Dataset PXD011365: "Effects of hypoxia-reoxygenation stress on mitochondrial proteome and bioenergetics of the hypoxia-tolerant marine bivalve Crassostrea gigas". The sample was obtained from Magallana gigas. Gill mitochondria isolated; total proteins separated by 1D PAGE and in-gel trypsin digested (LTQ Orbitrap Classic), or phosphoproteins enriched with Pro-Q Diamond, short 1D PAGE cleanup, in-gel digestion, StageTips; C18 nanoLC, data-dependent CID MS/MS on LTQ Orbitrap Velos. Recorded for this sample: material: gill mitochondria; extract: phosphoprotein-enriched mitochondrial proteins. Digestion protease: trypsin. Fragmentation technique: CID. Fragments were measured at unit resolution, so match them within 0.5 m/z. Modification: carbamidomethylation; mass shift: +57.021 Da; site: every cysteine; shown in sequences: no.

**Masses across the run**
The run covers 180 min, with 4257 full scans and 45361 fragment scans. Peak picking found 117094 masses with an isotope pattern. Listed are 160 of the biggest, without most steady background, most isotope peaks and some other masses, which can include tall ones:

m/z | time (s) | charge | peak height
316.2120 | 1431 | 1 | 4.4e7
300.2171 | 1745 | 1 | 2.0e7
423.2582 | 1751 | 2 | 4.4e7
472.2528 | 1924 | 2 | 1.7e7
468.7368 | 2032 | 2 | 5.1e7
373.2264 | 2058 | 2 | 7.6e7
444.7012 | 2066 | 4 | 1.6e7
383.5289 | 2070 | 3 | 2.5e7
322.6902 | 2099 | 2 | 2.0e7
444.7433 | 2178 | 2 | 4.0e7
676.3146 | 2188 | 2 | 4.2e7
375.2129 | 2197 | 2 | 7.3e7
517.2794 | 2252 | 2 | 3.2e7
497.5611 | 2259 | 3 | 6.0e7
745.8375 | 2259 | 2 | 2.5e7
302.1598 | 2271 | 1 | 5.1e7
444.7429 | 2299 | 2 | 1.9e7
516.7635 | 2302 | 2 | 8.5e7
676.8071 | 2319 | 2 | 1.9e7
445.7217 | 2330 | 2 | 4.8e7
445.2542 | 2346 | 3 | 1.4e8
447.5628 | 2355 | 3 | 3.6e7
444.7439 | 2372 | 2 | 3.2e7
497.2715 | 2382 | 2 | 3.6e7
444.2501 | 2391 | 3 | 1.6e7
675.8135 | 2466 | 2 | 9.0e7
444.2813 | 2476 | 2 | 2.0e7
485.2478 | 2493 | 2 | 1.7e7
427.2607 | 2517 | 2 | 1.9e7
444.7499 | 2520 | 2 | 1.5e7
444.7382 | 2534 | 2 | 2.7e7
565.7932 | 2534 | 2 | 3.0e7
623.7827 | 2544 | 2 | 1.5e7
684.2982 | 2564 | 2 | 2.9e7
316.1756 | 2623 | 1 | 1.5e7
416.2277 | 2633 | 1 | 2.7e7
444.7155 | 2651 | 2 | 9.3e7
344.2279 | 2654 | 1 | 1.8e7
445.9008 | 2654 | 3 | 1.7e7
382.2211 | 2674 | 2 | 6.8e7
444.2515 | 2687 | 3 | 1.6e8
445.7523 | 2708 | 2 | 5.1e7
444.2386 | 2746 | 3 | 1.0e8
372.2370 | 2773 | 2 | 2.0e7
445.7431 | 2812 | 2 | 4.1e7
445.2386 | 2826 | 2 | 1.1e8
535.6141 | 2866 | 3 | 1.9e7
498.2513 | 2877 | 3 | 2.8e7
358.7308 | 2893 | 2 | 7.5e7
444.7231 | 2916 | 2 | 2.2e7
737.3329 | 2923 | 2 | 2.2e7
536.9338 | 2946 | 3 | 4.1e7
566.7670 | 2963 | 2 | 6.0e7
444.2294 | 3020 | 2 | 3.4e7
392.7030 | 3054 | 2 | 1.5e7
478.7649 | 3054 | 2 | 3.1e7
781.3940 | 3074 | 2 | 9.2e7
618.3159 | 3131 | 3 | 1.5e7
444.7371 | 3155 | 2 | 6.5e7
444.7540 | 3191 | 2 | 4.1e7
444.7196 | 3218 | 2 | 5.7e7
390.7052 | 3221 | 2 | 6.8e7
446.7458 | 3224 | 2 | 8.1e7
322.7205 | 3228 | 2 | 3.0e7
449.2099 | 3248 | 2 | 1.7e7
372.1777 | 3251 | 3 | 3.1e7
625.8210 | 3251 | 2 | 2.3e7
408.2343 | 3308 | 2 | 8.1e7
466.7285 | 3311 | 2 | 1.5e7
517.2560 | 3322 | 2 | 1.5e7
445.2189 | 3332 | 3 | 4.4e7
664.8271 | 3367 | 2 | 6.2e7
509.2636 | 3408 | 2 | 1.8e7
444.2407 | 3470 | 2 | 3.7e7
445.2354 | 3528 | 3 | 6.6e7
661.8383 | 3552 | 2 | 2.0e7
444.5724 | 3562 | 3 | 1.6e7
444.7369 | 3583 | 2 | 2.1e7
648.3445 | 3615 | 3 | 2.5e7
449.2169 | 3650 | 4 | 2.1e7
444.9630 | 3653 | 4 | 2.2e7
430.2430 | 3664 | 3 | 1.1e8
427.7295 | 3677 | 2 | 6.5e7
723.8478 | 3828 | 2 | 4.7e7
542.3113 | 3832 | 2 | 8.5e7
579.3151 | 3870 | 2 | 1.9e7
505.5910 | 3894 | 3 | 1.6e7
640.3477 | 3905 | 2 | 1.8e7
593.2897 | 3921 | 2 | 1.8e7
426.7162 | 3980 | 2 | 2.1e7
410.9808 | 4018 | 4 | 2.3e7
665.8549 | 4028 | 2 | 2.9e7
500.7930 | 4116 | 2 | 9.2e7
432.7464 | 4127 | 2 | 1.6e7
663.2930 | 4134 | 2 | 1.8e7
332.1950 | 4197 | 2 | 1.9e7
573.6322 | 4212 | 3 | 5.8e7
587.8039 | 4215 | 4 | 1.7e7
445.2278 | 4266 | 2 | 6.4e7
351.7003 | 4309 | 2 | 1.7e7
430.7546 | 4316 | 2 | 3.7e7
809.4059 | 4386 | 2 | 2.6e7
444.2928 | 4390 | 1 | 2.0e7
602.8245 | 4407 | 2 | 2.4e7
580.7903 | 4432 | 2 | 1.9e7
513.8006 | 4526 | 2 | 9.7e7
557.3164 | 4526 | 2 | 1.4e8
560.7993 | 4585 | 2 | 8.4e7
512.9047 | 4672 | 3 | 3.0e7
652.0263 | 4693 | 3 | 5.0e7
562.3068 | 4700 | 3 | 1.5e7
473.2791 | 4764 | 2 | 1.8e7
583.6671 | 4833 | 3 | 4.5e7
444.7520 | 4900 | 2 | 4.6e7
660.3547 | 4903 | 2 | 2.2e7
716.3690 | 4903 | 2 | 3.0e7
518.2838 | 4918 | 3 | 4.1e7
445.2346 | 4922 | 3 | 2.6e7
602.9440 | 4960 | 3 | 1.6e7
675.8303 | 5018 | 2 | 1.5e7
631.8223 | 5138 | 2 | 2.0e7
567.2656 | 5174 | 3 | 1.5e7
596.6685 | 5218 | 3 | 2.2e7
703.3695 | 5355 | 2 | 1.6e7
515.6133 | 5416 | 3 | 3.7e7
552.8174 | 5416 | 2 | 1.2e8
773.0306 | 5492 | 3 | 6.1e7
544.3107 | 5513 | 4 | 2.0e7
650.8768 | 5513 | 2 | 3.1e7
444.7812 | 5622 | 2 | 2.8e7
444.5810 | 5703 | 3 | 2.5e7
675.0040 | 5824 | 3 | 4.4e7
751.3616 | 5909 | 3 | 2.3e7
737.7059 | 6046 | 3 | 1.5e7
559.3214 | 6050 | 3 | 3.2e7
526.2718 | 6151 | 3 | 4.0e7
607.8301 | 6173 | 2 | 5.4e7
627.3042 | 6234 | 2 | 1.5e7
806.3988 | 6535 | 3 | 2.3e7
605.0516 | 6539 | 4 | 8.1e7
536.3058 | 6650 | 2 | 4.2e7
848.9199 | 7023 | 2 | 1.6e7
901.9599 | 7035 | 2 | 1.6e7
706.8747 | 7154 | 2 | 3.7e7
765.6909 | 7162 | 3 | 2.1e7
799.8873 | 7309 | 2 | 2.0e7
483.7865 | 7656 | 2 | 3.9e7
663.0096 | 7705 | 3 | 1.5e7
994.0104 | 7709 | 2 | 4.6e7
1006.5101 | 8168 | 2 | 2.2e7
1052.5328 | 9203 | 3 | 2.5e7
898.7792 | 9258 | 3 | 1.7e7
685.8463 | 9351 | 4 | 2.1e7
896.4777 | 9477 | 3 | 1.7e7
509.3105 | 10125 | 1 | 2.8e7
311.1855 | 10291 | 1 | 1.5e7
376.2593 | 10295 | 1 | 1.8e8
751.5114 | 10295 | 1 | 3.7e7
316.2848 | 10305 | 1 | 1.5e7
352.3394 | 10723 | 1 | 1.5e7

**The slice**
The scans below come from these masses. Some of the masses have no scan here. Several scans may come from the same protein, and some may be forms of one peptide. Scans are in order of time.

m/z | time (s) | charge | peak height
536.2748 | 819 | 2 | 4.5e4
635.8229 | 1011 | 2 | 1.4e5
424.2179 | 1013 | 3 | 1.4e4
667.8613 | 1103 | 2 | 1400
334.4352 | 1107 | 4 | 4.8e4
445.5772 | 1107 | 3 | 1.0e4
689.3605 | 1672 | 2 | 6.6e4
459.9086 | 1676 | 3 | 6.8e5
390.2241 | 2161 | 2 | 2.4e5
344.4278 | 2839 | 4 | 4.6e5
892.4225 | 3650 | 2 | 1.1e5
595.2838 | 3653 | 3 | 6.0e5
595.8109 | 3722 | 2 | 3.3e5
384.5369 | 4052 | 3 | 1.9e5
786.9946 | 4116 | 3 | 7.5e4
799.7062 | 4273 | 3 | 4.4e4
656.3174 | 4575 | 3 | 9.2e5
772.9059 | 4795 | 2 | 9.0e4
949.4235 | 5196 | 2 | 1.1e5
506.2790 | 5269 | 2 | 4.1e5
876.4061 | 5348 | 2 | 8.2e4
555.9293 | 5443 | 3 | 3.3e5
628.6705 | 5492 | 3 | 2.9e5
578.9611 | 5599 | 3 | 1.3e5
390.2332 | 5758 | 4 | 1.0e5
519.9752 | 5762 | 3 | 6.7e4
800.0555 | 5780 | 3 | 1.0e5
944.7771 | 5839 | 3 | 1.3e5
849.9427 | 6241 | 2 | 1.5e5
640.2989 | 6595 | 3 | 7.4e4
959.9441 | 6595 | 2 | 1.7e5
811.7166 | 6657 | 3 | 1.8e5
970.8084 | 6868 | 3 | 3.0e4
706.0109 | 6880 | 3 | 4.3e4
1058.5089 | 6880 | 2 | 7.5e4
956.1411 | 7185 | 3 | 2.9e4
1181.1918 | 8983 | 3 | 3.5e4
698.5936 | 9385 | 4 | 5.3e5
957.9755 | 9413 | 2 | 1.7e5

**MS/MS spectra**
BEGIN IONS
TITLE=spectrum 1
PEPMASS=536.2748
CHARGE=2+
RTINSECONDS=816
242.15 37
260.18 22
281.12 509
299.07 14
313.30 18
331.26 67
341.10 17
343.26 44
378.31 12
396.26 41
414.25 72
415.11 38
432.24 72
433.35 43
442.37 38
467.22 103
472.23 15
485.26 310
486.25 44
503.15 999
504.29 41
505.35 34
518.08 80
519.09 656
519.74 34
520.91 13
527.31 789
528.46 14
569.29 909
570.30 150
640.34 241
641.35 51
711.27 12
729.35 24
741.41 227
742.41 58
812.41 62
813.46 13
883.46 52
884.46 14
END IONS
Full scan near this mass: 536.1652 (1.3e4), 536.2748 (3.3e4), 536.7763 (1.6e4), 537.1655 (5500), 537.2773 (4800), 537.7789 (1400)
Proposed peptide: TSAATAPEPAR
Confidence: high, 99%
Peaks accounted for: b3-H2O at 242.15, b3 at 260.18, b4 at 331.26, y3 at 343.26, b5-H2O at 414.25, b5 at 432.24, y9++ at 442.37, y4 at 472.23, b6-H2O at 485.26, b6-H2O isotope at 486.25, b6 at 503.15, b6 isotope at 504.29, parent-H2O++ at 527.31, y5 at 569.29, y5 isotope at 570.30, y6 at 640.34, y6 isotope at 641.35, b8 at 729.35, y7 at 741.41, y7 isotope at 742.41, y8 at 812.41, y8 isotope at 813.46, y9 at 883.46, y9 isotope at 884.46

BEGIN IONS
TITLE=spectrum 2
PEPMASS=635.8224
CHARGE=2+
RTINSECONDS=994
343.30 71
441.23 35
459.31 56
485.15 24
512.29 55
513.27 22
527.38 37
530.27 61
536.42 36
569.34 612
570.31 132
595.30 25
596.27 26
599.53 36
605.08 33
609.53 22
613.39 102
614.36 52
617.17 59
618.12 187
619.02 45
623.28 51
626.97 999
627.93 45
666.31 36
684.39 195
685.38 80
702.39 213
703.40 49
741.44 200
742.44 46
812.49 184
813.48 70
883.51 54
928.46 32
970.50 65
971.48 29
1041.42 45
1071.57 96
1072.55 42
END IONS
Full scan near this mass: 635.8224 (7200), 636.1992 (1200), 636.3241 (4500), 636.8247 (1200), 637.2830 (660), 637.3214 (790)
Against scan 1, the neutral mass is about 199.10 Da heavier. The peaks in common include scan 1's y3, y5, y7, y8 and y9. Shifted by that mass: scan 1's b3 to 459.31 (b5 here), b4 to 530.27 (b6 here), b6 to 702.39 (b8 here), b8 to 928.46 (b10 here).
Proposed peptide: AQTSAATAPEPAR
Confidence: high, 99%
Peaks accounted for: y3 at 343.30, b5-H2O at 441.23, b5 at 459.31, b6-H2O at 512.29, b6 at 530.27, y11++ at 536.42, y5 at 569.34, y5 isotope at 570.31, b7-H2O at 613.39, y6-NH3 at 623.28, parent-H2O++ at 626.97, b8-H2O at 684.39, b8 at 702.39, b8 isotope at 703.40, y7 at 741.44, y7 isotope at 742.44, y8 at 812.49, y8 isotope at 813.48, y9 at 883.51, b10 at 928.46, y10 at 970.50, y10 isotope at 971.48, y11 at 1071.57, y11 isotope at 1072.55

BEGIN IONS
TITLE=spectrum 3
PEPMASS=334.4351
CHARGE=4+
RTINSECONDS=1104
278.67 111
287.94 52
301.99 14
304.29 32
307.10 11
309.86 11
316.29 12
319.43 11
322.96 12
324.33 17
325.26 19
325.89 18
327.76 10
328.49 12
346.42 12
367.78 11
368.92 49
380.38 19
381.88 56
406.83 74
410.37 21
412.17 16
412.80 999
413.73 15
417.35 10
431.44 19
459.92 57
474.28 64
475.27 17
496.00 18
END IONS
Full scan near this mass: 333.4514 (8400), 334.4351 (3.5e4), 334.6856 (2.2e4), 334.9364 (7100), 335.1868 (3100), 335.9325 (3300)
Proposed peptide: VPDKGGHAVGLER
Confidence: high, 99%
Peaks accounted for: y2 at 304.29, y12+++ at 412.80, b10++ at 459.92, y4 at 474.28, y4 isotope at 475.27

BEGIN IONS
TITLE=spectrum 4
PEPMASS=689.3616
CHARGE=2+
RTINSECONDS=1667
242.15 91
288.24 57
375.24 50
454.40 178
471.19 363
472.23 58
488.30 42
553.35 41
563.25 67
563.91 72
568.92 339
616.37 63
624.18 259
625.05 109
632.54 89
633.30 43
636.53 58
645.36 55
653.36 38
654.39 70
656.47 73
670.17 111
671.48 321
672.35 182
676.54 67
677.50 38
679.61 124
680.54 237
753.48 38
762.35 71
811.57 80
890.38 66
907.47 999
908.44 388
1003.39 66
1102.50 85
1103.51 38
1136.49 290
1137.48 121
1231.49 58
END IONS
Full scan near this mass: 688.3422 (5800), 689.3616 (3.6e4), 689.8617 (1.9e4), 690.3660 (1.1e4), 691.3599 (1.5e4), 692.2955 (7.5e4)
Proposed peptide: IQGGDPGHQIVEK
Confidence: high, 99%
Peaks accounted for: b2 at 242.15, y3 at 375.24, y8++ at 454.40, b5 at 471.19, b5 isotope at 472.23, y4 at 488.30, y11++ at 568.92, y5 at 616.37, parent-H2O++ at 680.54, y6 at 753.48, b8 at 762.35, b9 at 890.38, y8 at 907.47, y8 isotope at 908.44, b10 at 1003.39, b11 at 1102.50, b11 isotope at 1103.51, y11 at 1136.49, y11 isotope at 1137.48, b12 at 1231.49

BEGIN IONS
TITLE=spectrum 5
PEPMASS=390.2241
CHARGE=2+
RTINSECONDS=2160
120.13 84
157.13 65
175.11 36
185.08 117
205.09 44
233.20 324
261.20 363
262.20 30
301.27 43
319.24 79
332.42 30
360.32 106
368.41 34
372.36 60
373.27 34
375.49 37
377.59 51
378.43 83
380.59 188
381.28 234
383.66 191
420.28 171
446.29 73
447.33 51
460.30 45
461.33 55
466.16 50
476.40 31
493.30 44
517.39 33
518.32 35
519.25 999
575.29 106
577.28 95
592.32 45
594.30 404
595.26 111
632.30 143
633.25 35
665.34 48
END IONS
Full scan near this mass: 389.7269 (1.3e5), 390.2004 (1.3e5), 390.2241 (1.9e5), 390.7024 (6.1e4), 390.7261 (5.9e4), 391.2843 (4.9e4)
Proposed peptide: FLVTGSR
Confidence: medium, 75%
Could also be: FIVTGSR (very low, 25%)
Leucine and isoleucine cannot be told apart here.
Peaks accounted for (best match): y1-H2O at 157.13, y1 at 175.11, a2 at 233.20, b2 at 261.20, y2 at 262.20, y3-H2O at 301.27, y3 at 319.24, a3 at 332.42, b3 at 360.32, parent-H2O++ at 381.28, y4 at 420.28, b4 at 461.33, b5 at 518.32, y5 at 519.25, y6 at 632.30, y6 isotope at 633.25

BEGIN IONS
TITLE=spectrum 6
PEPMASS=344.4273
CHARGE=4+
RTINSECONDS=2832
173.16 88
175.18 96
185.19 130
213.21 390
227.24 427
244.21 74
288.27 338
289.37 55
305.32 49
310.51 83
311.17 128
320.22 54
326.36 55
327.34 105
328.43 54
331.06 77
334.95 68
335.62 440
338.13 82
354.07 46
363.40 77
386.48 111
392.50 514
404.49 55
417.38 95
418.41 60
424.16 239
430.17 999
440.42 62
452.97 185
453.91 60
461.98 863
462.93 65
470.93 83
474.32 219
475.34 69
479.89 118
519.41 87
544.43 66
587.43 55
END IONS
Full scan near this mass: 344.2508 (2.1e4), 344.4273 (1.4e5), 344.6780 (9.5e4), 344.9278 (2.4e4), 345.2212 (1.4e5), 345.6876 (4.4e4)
Proposed peptide: none found

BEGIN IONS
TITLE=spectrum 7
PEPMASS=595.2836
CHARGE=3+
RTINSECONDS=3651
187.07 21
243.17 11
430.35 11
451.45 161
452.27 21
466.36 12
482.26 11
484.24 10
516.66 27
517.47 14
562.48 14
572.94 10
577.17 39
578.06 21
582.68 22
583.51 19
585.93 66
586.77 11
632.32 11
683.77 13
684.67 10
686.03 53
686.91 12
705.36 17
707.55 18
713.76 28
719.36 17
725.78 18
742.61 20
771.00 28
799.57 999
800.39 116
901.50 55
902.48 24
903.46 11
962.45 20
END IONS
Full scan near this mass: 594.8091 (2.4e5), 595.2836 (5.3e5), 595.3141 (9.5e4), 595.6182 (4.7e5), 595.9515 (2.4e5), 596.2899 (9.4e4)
Proposed peptide: SVGGIESEDDYPYKPK
Confidence: fairly high, 90%
Peaks accounted for: b2 at 187.07, y11-H2O+++ at 451.45, y11++ at 686.03, y14++ at 799.57

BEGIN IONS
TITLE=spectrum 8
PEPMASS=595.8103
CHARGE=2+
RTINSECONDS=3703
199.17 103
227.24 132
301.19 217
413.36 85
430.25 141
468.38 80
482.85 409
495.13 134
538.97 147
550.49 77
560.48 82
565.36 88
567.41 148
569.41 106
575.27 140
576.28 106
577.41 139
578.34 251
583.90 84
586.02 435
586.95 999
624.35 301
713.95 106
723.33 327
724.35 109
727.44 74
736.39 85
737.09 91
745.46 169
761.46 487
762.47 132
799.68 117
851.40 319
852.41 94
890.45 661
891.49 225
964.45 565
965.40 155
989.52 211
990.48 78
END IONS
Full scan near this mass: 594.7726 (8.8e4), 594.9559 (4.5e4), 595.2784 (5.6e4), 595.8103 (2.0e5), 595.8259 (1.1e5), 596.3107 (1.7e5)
Proposed peptide: NSVEYPNLVR
Confidence: fairly high, 90%
Peaks accounted for: b3 at 301.19, b4 at 430.25, y9++ at 538.97, b5-H2O at 575.27, parent-H2O++ at 586.95, y6 at 761.46, y6 isotope at 762.47, y7 at 890.45, y7 isotope at 891.49, y8 at 989.52, y8 isotope at 990.48

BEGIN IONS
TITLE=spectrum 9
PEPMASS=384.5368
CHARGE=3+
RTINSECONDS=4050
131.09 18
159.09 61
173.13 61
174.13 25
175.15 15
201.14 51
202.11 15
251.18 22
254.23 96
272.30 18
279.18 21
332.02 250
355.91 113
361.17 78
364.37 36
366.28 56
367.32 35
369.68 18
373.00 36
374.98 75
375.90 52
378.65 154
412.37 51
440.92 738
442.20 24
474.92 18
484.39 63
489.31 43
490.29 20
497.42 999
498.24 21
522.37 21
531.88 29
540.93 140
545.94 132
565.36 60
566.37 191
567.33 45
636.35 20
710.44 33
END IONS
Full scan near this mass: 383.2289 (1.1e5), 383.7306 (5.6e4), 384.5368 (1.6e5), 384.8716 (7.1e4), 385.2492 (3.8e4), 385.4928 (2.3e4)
Proposed peptide: ASIGIPWHDR
Confidence: high, 99%
Peaks accounted for: b3-H2O at 254.23, y8+++ at 332.02, y5++ at 355.91, parent-H2O+++ at 378.65, y6++ at 412.37, y7++ at 440.92, b5 at 442.20, b9++ at 489.31, y8++ at 497.42, y9++ at 540.93, y5 at 710.44

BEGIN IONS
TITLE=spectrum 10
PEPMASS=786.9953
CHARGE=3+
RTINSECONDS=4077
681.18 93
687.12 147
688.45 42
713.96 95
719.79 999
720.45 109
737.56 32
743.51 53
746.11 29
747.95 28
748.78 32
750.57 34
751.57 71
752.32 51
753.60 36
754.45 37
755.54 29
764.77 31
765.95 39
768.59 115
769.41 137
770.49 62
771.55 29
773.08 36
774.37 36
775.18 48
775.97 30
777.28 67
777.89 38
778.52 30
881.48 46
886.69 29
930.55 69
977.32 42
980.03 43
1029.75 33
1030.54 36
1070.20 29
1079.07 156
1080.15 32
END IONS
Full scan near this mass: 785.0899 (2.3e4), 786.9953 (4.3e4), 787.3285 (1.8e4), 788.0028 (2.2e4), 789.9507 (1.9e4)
Proposed peptide: none found

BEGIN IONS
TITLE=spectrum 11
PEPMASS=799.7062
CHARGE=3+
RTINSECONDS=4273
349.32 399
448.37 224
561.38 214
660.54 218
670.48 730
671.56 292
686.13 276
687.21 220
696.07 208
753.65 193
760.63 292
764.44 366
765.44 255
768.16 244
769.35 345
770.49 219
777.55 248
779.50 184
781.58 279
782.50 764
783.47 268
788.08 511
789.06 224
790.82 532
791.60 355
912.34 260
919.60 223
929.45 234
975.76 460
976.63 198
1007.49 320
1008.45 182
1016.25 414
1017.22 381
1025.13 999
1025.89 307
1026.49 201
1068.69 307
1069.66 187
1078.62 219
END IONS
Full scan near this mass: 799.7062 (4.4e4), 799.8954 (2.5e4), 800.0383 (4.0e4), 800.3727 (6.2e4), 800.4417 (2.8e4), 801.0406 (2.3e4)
Proposed peptide: KIESGYNSPDVEADDSELVSSR
Confidence: fairly high, 90%
Peaks accounted for: y3 at 349.32, y4 at 448.37, y5 at 561.38, b12++ or b6-H2O at 660.54, b13++ at 696.07, b14++ at 753.65, y7 at 777.55, b18++ at 975.76, y9 at 1007.49, y9 isotope at 1008.45, b19-H2O++ at 1016.25, b19++ at 1025.13, b20++ at 1068.69, y10 or y20++ at 1078.62

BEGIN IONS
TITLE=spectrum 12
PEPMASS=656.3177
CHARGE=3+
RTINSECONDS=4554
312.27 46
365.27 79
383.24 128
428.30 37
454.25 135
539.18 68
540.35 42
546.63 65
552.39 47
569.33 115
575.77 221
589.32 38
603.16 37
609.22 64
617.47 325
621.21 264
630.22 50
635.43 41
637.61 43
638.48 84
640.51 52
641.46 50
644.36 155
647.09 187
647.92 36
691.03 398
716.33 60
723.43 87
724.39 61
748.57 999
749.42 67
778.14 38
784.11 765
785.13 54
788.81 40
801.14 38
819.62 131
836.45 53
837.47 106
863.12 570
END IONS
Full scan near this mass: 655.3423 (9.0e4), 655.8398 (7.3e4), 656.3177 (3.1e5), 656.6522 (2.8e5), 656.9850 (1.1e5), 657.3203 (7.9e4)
Proposed peptide: EISAADFPQYPKEEQSK
Confidence: fairly high, 90%
Peaks accounted for: b4-H2O at 383.24, b5-H2O at 454.25, y15+++ at 575.77, y10++ at 617.47, y11++ at 691.03, b7-H2O at 716.33, y12++ or y6 at 748.57, y13++ at 784.11, y14++ at 819.62, y15++ at 863.12

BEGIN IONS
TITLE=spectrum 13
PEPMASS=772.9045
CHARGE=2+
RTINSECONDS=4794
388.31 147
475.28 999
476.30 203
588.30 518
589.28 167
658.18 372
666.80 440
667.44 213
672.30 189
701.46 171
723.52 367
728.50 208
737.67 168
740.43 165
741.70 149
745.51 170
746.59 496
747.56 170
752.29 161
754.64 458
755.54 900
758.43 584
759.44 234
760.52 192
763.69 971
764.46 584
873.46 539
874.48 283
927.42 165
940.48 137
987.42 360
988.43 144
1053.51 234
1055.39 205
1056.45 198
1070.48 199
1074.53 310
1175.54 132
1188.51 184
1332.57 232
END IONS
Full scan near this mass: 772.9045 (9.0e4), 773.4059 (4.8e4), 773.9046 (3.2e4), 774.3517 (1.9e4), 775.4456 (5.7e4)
Proposed peptide: VLGSNSNN[Deamidated]GLLSNVR
Confidence: high, 98%
Peaks accounted for: y3 at 388.31, y4 at 475.28, y4 isotope at 476.30, y5 at 588.30, y5 isotope at 589.28, y13++ at 666.80, b7 at 672.30, y6 at 701.46, y14++ at 723.52, y7-H2O at 740.43, y7 at 758.43, y7 isotope at 759.44, parent-H2O++ at 763.69, y8 at 873.46, y8 isotope at 874.48, b10-NH3 at 940.48, y9 at 987.42, y9 isotope at 988.43, b11-NH3 at 1053.51, b11 at 1070.48, y10 at 1074.53, y11 at 1188.51, y13 at 1332.57

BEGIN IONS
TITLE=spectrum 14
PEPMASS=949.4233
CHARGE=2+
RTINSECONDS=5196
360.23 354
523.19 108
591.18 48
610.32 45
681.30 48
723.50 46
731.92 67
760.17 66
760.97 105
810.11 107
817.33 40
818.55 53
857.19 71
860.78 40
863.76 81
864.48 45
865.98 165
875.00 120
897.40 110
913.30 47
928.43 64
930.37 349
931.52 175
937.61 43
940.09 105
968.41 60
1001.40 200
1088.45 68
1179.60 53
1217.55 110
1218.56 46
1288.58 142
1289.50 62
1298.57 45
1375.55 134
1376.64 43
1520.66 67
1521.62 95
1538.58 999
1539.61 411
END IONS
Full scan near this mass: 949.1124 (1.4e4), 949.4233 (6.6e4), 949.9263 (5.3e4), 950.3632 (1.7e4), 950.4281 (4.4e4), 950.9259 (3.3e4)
Proposed peptide: NKDNQCGIASEASYPLM
Confidence: high, 99%
Peaks accounted for: y3 at 360.23, y4 at 523.19, y5 at 610.32, y6 at 681.30, b6 at 760.17, b14-H2O++ at 760.97, b7 at 817.33, b16-H2O++ at 865.98, b16++ at 875.00, y8 at 897.40, b8-NH3 at 913.30, b8 at 930.37, b8 isotope at 931.52, parent-H2O++ at 940.09, y9 at 968.41, b9 at 1001.40, b10 at 1088.45, b11 at 1217.55, b11 isotope at 1218.56, b12 at 1288.58, b12 isotope at 1289.50, y12 at 1298.57, b13 at 1375.55, b13 isotope at 1376.64, b14-H2O at 1520.66, b14-NH3 at 1521.62, b14 at 1538.58, b14 isotope at 1539.61

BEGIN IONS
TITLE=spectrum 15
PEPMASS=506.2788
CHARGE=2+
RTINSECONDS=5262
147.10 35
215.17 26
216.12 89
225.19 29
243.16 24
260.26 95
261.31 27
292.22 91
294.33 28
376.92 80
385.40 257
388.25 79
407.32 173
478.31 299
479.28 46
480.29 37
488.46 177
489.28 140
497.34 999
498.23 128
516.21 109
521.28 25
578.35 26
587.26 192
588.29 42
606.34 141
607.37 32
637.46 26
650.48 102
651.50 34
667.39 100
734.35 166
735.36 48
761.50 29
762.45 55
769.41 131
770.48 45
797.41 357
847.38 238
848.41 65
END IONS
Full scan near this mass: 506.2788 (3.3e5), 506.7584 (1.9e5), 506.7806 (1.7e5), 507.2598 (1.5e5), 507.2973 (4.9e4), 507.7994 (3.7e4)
Proposed peptide: YLEVVNFK
Confidence: medium, 75%
Peaks accounted for: y1 at 147.10, y2 at 294.33, b3-H2O at 388.25, parent-H2O++ at 497.34, y5 at 606.34, y5 isotope at 607.37, b7-H2O at 847.38

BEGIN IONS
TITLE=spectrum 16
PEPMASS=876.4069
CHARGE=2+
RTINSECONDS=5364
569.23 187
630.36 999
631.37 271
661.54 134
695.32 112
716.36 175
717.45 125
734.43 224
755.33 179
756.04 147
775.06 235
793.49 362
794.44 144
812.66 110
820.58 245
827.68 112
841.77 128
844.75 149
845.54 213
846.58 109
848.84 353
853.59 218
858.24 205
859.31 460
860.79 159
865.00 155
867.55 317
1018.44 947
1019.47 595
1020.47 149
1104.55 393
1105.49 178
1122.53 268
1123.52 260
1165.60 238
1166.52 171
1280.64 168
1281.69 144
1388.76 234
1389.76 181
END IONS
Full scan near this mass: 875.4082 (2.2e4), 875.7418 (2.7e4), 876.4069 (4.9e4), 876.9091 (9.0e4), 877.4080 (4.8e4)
Proposed peptide: EISAADFPQYPKEEQ
Confidence: fairly high, 90%
Peaks accounted for: b6-H2O at 569.23, y5 at 630.36, y5 isotope at 631.37, b7-H2O at 716.36, b7 at 734.43, y13++ at 755.33, y6 at 793.49, y6 isotope at 794.44, parent-H2O++ at 867.55, y8 at 1018.44, y8 isotope at 1019.47, b10-H2O at 1104.55, b10 at 1122.53, y9 at 1165.60, y9 isotope at 1166.52, y10 at 1280.64, y10 isotope at 1281.69

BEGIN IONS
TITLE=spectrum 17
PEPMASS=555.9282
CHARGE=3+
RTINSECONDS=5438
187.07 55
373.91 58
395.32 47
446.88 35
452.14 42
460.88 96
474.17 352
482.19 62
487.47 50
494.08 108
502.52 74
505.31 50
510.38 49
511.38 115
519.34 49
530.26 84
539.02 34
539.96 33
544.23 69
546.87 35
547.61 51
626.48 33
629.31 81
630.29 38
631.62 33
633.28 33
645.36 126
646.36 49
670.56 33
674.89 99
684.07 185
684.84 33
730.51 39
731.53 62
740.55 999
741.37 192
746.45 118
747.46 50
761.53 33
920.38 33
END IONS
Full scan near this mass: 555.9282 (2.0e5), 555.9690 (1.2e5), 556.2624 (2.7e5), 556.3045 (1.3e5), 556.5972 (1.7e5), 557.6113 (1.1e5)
Proposed peptide: SVLDDDKTYFSGYR
Confidence: high, 99%
Peaks accounted for: b2 at 187.07, y3 at 395.32, y4 at 482.19, y12+++ at 494.08, y8++ at 511.38, b9++ at 519.34, b5 at 530.26, y10++ at 626.48, y5 at 629.31, y5 isotope at 630.29, b6 at 645.36, b6 isotope at 646.36, y11-H2O++ at 674.89, y11++ at 684.07, y12++ at 740.55, b13++ at 746.45

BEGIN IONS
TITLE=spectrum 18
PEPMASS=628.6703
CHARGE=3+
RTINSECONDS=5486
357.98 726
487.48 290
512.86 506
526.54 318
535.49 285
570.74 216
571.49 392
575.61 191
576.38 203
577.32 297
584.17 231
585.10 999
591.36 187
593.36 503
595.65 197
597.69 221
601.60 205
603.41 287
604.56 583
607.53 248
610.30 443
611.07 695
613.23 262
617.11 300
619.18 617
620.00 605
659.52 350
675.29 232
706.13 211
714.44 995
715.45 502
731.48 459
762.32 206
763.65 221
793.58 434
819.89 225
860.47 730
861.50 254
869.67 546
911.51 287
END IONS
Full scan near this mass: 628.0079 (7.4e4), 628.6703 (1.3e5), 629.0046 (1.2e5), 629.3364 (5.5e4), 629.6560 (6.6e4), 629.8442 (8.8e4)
Proposed peptide: GKIPTGDEILEQEDIVK
Confidence: high, 99%
Peaks accounted for: y8++ at 487.48, b10++ at 512.86, b11++ at 577.32, y5 at 603.41, b13++ at 706.13, y6 at 731.48, b14++ at 763.65, y14++ at 793.58, b15++ at 819.89, y7 at 860.47, y7 isotope at 861.50, b16++ at 869.67, b9 at 911.51

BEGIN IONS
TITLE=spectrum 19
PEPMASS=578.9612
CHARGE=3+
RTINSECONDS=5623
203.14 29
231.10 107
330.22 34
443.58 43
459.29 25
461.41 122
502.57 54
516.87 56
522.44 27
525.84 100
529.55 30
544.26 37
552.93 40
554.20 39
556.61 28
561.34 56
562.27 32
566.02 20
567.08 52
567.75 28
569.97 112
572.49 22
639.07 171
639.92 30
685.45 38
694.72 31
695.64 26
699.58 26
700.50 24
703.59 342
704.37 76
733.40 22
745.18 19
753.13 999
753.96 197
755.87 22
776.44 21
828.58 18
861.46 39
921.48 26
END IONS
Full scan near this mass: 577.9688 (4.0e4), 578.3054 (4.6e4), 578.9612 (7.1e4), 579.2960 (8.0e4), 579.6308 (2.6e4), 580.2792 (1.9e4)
Proposed peptide: TEVEILEPSHYVYR
Confidence: high, 99%
Peaks accounted for: a2 at 203.14, b2 at 231.10, b3 at 330.22, b4 at 459.29, y7++ at 461.41, y8++ at 525.84, b5 at 572.49, y10++ at 639.07, b6 at 685.45, b12++ at 699.58, y11++ at 703.59, y12++ at 753.13, y7 at 921.48

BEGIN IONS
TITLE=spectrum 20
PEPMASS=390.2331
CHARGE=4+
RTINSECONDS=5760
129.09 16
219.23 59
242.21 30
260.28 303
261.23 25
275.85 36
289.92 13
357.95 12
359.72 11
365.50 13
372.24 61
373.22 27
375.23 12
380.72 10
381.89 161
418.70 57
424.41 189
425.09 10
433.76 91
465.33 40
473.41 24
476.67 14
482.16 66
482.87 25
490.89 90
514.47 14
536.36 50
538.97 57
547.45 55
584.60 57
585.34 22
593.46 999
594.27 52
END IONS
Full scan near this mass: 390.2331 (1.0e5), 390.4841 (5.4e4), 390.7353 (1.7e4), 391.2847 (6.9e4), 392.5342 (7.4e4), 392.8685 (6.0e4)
Proposed peptide: IHTLIEHLNNILK
Confidence: high, 99%
Peaks accounted for: y2-H2O at 242.21, y2 at 260.28, b11+++ at 433.76, b4 at 465.33, y8++ at 490.89, b9++ at 536.36, y9++ at 547.45, b10++ at 593.46

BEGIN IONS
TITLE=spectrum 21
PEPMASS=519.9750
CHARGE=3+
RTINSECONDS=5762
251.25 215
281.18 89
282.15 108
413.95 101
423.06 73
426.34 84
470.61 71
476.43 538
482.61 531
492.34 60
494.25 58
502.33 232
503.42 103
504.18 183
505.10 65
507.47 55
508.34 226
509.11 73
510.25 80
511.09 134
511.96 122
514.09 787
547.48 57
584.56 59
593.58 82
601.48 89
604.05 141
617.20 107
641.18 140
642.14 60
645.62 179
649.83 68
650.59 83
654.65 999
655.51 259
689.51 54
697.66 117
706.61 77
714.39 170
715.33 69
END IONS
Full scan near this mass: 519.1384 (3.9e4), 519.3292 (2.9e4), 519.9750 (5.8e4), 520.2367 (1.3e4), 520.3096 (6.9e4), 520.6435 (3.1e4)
Proposed peptide: IHTLIEHLNNILK
Confidence: high, 99%
Peaks accounted for: b2 at 251.25, b7-H2O++ at 413.95, b7++ at 423.06, y7++ at 426.34, y12+++ at 482.61, parent-H2O+++ at 514.09, y9++ at 547.48, b10++ at 593.58, y5 at 601.48, y10++ at 604.05, b11-H2O++ at 641.18, y11-H2O++ at 645.62, y11++ at 654.65, b6-H2O at 689.51, b12++ at 706.61

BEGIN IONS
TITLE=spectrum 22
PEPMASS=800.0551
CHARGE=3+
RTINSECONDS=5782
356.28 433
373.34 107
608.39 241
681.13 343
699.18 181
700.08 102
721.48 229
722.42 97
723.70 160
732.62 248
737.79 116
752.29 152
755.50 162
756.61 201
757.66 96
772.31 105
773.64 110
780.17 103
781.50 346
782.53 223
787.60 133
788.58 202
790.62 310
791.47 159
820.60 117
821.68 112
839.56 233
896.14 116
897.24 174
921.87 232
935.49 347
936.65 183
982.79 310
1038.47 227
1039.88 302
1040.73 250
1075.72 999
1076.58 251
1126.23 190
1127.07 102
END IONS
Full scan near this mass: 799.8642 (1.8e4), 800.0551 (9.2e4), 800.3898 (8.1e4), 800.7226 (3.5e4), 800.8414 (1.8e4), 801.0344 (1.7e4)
Proposed peptide: FTADGNYRIPDNVDVISESSAK
Confidence: high, 99%
Peaks accounted for: y6 at 608.39, y13++ at 681.13, y7 at 721.48, y7 isotope at 722.42, b13++ at 732.62, y14++ at 737.79, b7-NH3 at 752.29, y8 at 820.60, b15++ at 839.56, b16++ at 896.14, y16++ at 897.24, y9 at 935.49, y9 isotope at 936.65, y18++ at 982.79, b9 at 1038.47, y19++ at 1039.88, y20++ at 1075.72, y21++ at 1126.23

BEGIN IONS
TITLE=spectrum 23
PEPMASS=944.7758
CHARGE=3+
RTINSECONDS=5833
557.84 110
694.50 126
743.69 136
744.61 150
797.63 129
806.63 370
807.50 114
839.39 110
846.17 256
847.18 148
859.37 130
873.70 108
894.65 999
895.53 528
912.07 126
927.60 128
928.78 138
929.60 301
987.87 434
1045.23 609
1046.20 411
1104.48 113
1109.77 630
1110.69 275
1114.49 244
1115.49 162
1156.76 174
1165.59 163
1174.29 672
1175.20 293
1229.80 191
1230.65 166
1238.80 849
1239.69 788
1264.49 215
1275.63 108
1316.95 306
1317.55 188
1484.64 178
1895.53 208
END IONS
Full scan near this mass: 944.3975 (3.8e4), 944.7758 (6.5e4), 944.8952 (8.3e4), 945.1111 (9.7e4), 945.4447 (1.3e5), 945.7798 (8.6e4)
Proposed peptide: VTGVEEEDVSPGFVLCPSNSLCHTAK
Confidence: fairly high, 90%
Peaks accounted for: y10++ at 557.84, y12++ at 694.50, y13++ at 743.69, y15++ at 846.17, b8 at 859.37, y16++ at 894.65, y25+++ at 912.07, y18++ at 987.87, y19++ at 1045.23, y20++ at 1109.77, y10 at 1114.49, y10 isotope at 1115.49, y21++ at 1174.29, y22-H2O++ at 1229.80, y22++ at 1238.80, y24++ at 1316.95

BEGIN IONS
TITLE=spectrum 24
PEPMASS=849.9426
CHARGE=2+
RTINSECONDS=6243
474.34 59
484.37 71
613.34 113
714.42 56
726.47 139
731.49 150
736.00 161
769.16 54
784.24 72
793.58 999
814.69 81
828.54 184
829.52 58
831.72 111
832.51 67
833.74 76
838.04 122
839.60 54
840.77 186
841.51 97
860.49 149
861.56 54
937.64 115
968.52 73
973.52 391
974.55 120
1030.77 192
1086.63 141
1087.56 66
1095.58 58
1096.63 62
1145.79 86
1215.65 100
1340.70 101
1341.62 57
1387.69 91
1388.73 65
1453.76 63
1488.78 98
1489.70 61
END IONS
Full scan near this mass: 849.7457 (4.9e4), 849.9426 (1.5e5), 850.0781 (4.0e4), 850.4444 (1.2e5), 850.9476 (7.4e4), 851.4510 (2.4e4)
Against scan 18, this peptide measures about 185.12 Da lighter. Shared peaks include scan 18's y6, y7 and y14++. Shifted by that mass: that scan's b9 to 726.47 (b7 here).
Proposed peptide: IPTGDEILEQEDIVK
Confidence: high, 99%
Peaks accounted for: y4 at 474.34, b5 at 484.37, b6 at 613.34, y6-NH3 at 714.42, b7 at 726.47, y6 at 731.49, y13-H2O++ at 736.00, y14++ at 793.58, b8 at 839.60, parent-H2O++ at 840.77, y7 at 860.49, y7 isotope at 861.56, b9 at 968.52, y8 at 973.52, y8 isotope at 974.55, y9 at 1086.63, y9 isotope at 1087.56, b10 at 1096.63, y10 at 1215.65, b12 at 1340.70, b12 isotope at 1341.62, y12 at 1387.69, y12 isotope at 1388.73, b13 at 1453.76, y13 at 1488.78, y13 isotope at 1489.70

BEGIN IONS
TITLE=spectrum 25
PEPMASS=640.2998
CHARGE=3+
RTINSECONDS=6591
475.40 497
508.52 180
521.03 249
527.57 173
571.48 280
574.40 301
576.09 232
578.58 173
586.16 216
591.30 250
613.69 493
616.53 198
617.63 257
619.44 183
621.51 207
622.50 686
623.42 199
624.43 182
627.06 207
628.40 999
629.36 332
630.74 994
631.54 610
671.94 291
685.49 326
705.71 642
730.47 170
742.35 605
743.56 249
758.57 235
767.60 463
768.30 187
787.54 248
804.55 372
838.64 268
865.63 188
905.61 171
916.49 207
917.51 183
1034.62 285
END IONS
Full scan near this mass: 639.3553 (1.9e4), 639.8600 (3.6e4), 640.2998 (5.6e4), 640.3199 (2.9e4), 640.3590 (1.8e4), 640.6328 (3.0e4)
Proposed peptide: [Acetyl]-SSESESVMANIGPNIGER
Confidence: fairly high, 90%
Peaks accounted for: y10++ at 521.03, y11++ at 586.16, b12++ at 617.63, y6 at 685.49, y7 at 742.35, y15++ at 787.54

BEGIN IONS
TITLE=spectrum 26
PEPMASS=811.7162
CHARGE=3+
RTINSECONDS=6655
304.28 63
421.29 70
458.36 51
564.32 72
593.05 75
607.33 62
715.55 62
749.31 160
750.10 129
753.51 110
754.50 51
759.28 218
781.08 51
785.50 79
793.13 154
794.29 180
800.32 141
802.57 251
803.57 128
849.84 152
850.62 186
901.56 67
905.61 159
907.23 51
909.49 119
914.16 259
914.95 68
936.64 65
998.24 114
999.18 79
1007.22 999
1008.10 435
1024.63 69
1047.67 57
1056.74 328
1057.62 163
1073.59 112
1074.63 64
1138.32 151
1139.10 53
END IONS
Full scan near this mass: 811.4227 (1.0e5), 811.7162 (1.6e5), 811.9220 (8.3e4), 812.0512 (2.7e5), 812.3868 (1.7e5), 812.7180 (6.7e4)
Proposed peptide: ASYVWQNSPTDKFDTEFIER
Confidence: high, 99%
Peaks accounted for: b4 at 421.29, y4 at 564.32, y9++ at 593.05, b5 at 607.33, y12++ at 749.31, y18+++ at 759.28, y13++ at 793.13, y6 at 794.29, y14++ at 849.84, y7 at 909.49, y15++ at 914.16, b8 at 936.64, y16-H2O++ at 998.24, y16++ at 1007.22, y17-H2O++ at 1047.67, y17++ or y8 at 1056.74, y18++ at 1138.32

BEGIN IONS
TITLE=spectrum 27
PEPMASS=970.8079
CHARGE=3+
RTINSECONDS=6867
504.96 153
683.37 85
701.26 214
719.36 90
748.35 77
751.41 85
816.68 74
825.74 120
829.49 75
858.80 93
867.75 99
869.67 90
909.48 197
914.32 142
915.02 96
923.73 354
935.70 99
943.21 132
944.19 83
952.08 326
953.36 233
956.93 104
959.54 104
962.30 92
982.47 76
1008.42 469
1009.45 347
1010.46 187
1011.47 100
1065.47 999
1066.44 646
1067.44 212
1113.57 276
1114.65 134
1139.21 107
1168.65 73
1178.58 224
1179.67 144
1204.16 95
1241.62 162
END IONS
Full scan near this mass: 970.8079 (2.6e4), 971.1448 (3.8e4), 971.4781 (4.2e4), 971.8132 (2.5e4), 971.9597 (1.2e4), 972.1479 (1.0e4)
Proposed peptide: SKAPVSVAELGEQYCLLGPYNEACVR
Confidence: fairly high, 90%
Peaks accounted for: y8++ or y4 at 504.96, y6 at 748.35, b17++ at 923.73, b18++ at 952.08, b10 at 982.47, y8 at 1008.42, y8 isotope at 1009.45, y9 at 1065.47, y9 isotope at 1066.44, b21++ at 1139.21, b12 at 1168.65, y10 at 1178.58, y10 isotope at 1179.67

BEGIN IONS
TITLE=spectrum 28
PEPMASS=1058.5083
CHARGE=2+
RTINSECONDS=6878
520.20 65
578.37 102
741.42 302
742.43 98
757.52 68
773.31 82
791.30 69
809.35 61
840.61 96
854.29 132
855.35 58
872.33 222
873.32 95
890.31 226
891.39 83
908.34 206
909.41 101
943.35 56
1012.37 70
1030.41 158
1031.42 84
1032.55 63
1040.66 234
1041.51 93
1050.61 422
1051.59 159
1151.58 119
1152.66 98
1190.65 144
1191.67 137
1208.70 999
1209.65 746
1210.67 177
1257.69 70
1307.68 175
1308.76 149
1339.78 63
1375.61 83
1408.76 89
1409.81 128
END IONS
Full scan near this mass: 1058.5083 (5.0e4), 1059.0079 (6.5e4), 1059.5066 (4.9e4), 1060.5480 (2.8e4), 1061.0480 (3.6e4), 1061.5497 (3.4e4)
Proposed peptide: SSDDDSTTVGTPLVYGQVFK
Confidence: fairly high, 90%
Peaks accounted for: b5 at 520.20, y5 at 578.37, y6 at 741.42, y6 isotope at 742.43, b8-H2O at 791.30, b8 at 809.35, y7 at 840.61, b9-H2O at 890.31, b9-H2O isotope at 891.39, b9 at 908.34, b9 isotope at 909.41, y9 at 1050.61, y9 isotope at 1051.59, y10 at 1151.58, y10 isotope at 1152.66, y11-H2O at 1190.65, y11 at 1208.70, y11 isotope at 1209.65, y12 at 1307.68, y12 isotope at 1308.76, b14 at 1375.61, y13 at 1408.76

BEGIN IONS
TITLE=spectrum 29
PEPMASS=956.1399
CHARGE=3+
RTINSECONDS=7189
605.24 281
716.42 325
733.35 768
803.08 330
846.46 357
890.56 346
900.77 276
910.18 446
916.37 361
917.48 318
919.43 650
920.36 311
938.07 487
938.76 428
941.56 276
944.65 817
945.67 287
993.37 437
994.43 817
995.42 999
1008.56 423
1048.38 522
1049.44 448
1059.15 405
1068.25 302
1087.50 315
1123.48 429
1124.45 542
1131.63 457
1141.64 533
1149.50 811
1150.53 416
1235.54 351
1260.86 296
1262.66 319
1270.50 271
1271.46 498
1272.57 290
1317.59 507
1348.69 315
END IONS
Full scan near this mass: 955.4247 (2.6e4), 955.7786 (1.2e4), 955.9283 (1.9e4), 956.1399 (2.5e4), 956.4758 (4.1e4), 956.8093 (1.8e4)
Proposed peptide: SKSSLDDLLQNQQFLTESVQQENSK
Confidence: fairly high, 90%
Peaks accounted for: y5 at 605.24, y6 or b7 at 733.35, b14++ at 803.08, b8 at 846.46, y15++ at 890.56, b16++ at 910.18, y8 at 919.43, y8 isotope at 920.36, b9-H2O at 941.56, y9 at 1048.38, b10 at 1087.50, b20++ at 1131.63, y10 at 1149.50, y10 isotope at 1150.53, y11 at 1262.66

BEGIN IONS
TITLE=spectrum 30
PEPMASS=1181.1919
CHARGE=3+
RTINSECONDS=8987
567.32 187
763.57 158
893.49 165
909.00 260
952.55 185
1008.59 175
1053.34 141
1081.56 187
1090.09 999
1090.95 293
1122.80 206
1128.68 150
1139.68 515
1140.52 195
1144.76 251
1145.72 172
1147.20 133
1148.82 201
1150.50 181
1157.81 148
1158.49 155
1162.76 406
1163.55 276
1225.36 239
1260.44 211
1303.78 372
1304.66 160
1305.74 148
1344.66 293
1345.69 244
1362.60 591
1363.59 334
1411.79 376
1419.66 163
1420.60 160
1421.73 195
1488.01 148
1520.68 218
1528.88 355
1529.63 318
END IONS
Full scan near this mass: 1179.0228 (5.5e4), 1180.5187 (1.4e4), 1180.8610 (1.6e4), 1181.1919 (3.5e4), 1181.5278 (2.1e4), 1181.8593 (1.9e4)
Proposed peptide: TGNLVSFSESQLVDCSGSFGNEGCDGGLVDSAFK with an M+1 precursor
Confidence: fairly high, 90%
Peaks accounted for: y5 at 567.32, y15++ at 763.57, y9 at 893.49, y18++ at 909.00, y19++ at 952.55, b19++ or y10 at 1008.59, y21++ at 1090.09, y22++ at 1139.68, b11 at 1150.50, b22++ at 1158.49, y12 at 1225.36, y24++ at 1260.44, y25++ at 1303.78, b13 at 1362.60, b13 isotope at 1363.59, y27++ at 1411.79, b29++ at 1488.01, y29++ at 1528.88

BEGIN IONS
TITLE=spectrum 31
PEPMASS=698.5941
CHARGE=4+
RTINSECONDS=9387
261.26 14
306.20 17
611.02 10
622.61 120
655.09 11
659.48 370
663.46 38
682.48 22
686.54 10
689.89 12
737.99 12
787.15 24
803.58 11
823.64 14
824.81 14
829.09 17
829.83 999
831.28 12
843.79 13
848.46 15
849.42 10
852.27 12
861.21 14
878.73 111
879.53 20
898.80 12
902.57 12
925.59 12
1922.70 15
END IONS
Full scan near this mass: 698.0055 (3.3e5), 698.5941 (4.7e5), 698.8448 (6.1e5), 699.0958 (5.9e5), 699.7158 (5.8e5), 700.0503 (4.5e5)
Proposed peptide: SAFPEGADIFALVDSTFKDANDVPHK
Confidence: low, 60%
Peaks accounted for: b13++ at 659.48, y14++ at 787.15, y23+++ at 829.83, y24+++ or y16++ at 878.73

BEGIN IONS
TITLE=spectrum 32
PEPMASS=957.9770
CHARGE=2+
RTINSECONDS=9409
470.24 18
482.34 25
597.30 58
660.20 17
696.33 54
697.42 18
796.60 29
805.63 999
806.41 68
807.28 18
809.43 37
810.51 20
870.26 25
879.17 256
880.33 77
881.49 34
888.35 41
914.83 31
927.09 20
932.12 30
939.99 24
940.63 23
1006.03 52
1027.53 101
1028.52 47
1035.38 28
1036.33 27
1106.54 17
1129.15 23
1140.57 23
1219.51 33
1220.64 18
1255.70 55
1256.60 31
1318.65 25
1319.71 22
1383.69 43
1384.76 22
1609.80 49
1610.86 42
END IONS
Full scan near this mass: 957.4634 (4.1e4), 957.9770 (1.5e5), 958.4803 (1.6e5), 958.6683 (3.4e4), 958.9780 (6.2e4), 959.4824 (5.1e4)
Proposed peptide: SAFPEGADIFALVDSTFK
Confidence: high, 99%
Peaks accounted for: y4 at 482.34, y5 at 597.30, b7 at 660.20, y6 at 696.33, y6 isotope at 697.42, y15++ at 805.63, y7 at 809.43, y7 isotope at 810.51, y16++ at 879.17, b9 at 888.35, y9 at 1027.53, y9 isotope at 1028.52, b10 at 1035.38, b11 at 1106.54, y10 at 1140.57, b12 at 1219.51, b12 isotope at 1220.64, y11 at 1255.70, y11 isotope at 1256.60, b13 at 1318.65, b13 isotope at 1319.71, y13 at 1383.69, y13 isotope at 1384.76, y15 at 1609.80, y15 isotope at 1610.86

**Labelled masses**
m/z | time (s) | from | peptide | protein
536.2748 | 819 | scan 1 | TSAATAPEPAR | Succinate dehydrogenase [ubiquinone] iron-sulfur subunit, mitochondrial (A0A8W8KI85)
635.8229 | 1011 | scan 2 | AQTSAATAPEPAR | Succinate dehydrogenase [ubiquinone] iron-sulfur subunit, mitochondrial (A0A8W8KI85)
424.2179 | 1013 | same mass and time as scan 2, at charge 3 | AQTSAATAPEPAR | Succinate dehydrogenase [ubiquinone] iron-sulfur subunit, mitochondrial (A0A8W8KI85)
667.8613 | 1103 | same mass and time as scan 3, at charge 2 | VPDKGGHAVGLER | Cytochrome c oxidase subunit 5B, mitochondrial (K1PZT2)
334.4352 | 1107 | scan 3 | VPDKGGHAVGLER | Cytochrome c oxidase subunit 5B, mitochondrial (K1PZT2)
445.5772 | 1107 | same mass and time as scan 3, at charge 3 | VPDKGGHAVGLER | Cytochrome c oxidase subunit 5B, mitochondrial (K1PZT2)
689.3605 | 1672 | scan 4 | IQGGDPGHQIVEK | Stress response protein nhaX (K1Q3W7)
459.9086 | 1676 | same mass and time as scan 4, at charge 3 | IQGGDPGHQIVEK | Stress response protein nhaX (K1Q3W7)
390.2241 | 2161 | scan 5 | FLVTGSR (I or L uncertain) | Stress response protein nhaX (K1Q3W7)
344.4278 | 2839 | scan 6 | unlabelled | -
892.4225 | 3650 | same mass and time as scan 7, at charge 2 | SVGGIESEDDYPYKPK | Cathepsin L (A0A8W8J287)
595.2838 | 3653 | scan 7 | SVGGIESEDDYPYKPK | Cathepsin L (A0A8W8J287)
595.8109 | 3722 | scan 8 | NSVEYPNLVR | Mitochondria-eating protein C-terminal domain-containing protein (K1Q868)
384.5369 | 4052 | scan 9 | ASIGIPWHDR | Glycogen [starch] synthase (K1QSC1)
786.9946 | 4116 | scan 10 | unlabelled | -
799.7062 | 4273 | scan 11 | KIESGYNSPDVEADDSELVSSR | Opioid growth factor receptor-like protein 1 (K1PR74)
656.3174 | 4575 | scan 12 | EISAADFPQYPKEEQSK | Cytochrome c oxidase subunit 5B, mitochondrial (K1PZT2)
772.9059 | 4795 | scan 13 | VLGSNSNN[Deamidated]GLLSNVR | Rhophilin-2 (A0A8W8KG06)
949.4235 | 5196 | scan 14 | NKDNQCGIASEASYPLM | Cathepsin L (A0A8W8J287)
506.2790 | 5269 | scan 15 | YLEVVNFK (uncertain) | -
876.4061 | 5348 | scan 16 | EISAADFPQYPKEEQ | Cytochrome c oxidase subunit 5B, mitochondrial (K1PZT2)
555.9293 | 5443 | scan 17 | SVLDDDKTYFSGYR | Opioid growth factor receptor-like protein 1 (K1PR74)
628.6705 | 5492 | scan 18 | GKIPTGDEILEQEDIVK | Glycogen [starch] synthase (K1QSC1)
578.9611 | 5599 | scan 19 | TEVEILEPSHYVYR | Glycogen [starch] synthase (K1QSC1)
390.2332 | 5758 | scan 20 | IHTLIEHLNNILK | Stress response protein nhaX (K1Q3W7)
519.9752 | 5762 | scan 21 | IHTLIEHLNNILK | Stress response protein nhaX (K1Q3W7)
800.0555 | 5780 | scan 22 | FTADGNYRIPDNVDVISESSAK | MACPF domain-containing protein (A0A8W8IH43)
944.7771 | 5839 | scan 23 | VTGVEEEDVSPGFVLCPSNSLCHTAK | Eukaryotic peptide chain release factor GTP-binding subunit ERF3B (K1RCY7)
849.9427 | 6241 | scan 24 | IPTGDEILEQEDIVK | Glycogen [starch] synthase (K1QSC1)
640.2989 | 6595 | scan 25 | [Acetyl]-SSESESVMANIGPNIGER | Stress response protein nhaX (K1QG28)
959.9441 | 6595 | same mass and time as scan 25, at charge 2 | [Acetyl]-SSESESVMANIGPNIGER | Stress response protein nhaX (K1QG28)
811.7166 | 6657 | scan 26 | ASYVWQNSPTDKFDTEFIER | Sorting nexin-4 (K1QVP1)
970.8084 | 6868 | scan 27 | SKAPVSVAELGEQYCLLGPYNEACVR | Glycogen [starch] synthase (K1QSC1)
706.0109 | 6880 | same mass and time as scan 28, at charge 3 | SSDDDSTTVGTPLVYGQVFK | MACPF domain-containing protein (A0A8W8IH43)
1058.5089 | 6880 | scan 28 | SSDDDSTTVGTPLVYGQVFK | MACPF domain-containing protein (A0A8W8IH43)
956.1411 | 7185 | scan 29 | SKSSLDDLLQNQQFLTESVQQENSK | Biogenesis of lysosome-related organelles complex 1 subunit 6 (K1QYC4)
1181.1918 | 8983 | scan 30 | TGNLVSFSESQLVDCSGSFGNEGCDGGLVDSAFK with an M+1 precursor | Cathepsin L (A0A8W8J287)
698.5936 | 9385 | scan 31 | SAFPEGADIFALVDSTFKDANDVPHK (uncertain) | Mitochondria-eating protein C-terminal domain-containing protein (K1Q868), if the peptide is right
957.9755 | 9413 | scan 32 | SAFPEGADIFALVDSTFK | Mitochondria-eating protein C-terminal domain-containing protein (K1Q868)

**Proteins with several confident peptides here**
- Scans 1 and 2: 2 peptides of Succinate dehydrogenase [ubiquinone] iron-sulfur subunit, mitochondrial (A0A8W8KI85, Magallana gigas). These scans cover residues 25-37 of its 285 residues.
- Scans 3, 12 and 16: 3 peptides of Cytochrome c oxidase subunit 5B, mitochondrial (CGI_10019936, K1PZT2, Magallana gigas). These scans cover residues 59-71 and 149-165 of its 171 residues.
- Scans 4, 5, 20 and 21: 3 peptides of Stress response protein nhaX (CGI_10007955, K1Q3W7, Magallana gigas). These scans cover residues 71-83, 94-106 and 114-120 of its 159 residues.
- Scans 7, 14 and 30: 3 peptides of Cathepsin L (A0A8W8J287, Magallana gigas). These scans cover residues 184-217, 221-236 and 344-360 of its 360 residues.
- Scans 8 and 32: 2 peptides of Mitochondria-eating protein C-terminal domain-containing protein (CGI_10011344, K1Q868, Magallana gigas). These scans cover residues 836-853 and 1205-1214 of its 1333 residues. Scan 31 may belong here too.
- Scans 9, 18, 19, 24 and 27: 5 peptides of Glycogen [starch] synthase (CGI_10017418, K1QSC1, Magallana gigas). These scans cover residues 36-75, 124-133 and 398-414 of its 725 residues.
- Scans 11 and 17: 2 peptides of Opioid growth factor receptor-like protein 1 (CGI_10015189, K1PR74, Magallana gigas). These scans cover residues 46-59 and 264-285 of its 467 residues.
- Scans 22 and 28: 2 peptides of MACPF domain-containing protein (A0A8W8IH43, Magallana gigas). These scans cover residues 117-138 and 483-502 of its 1091 residues.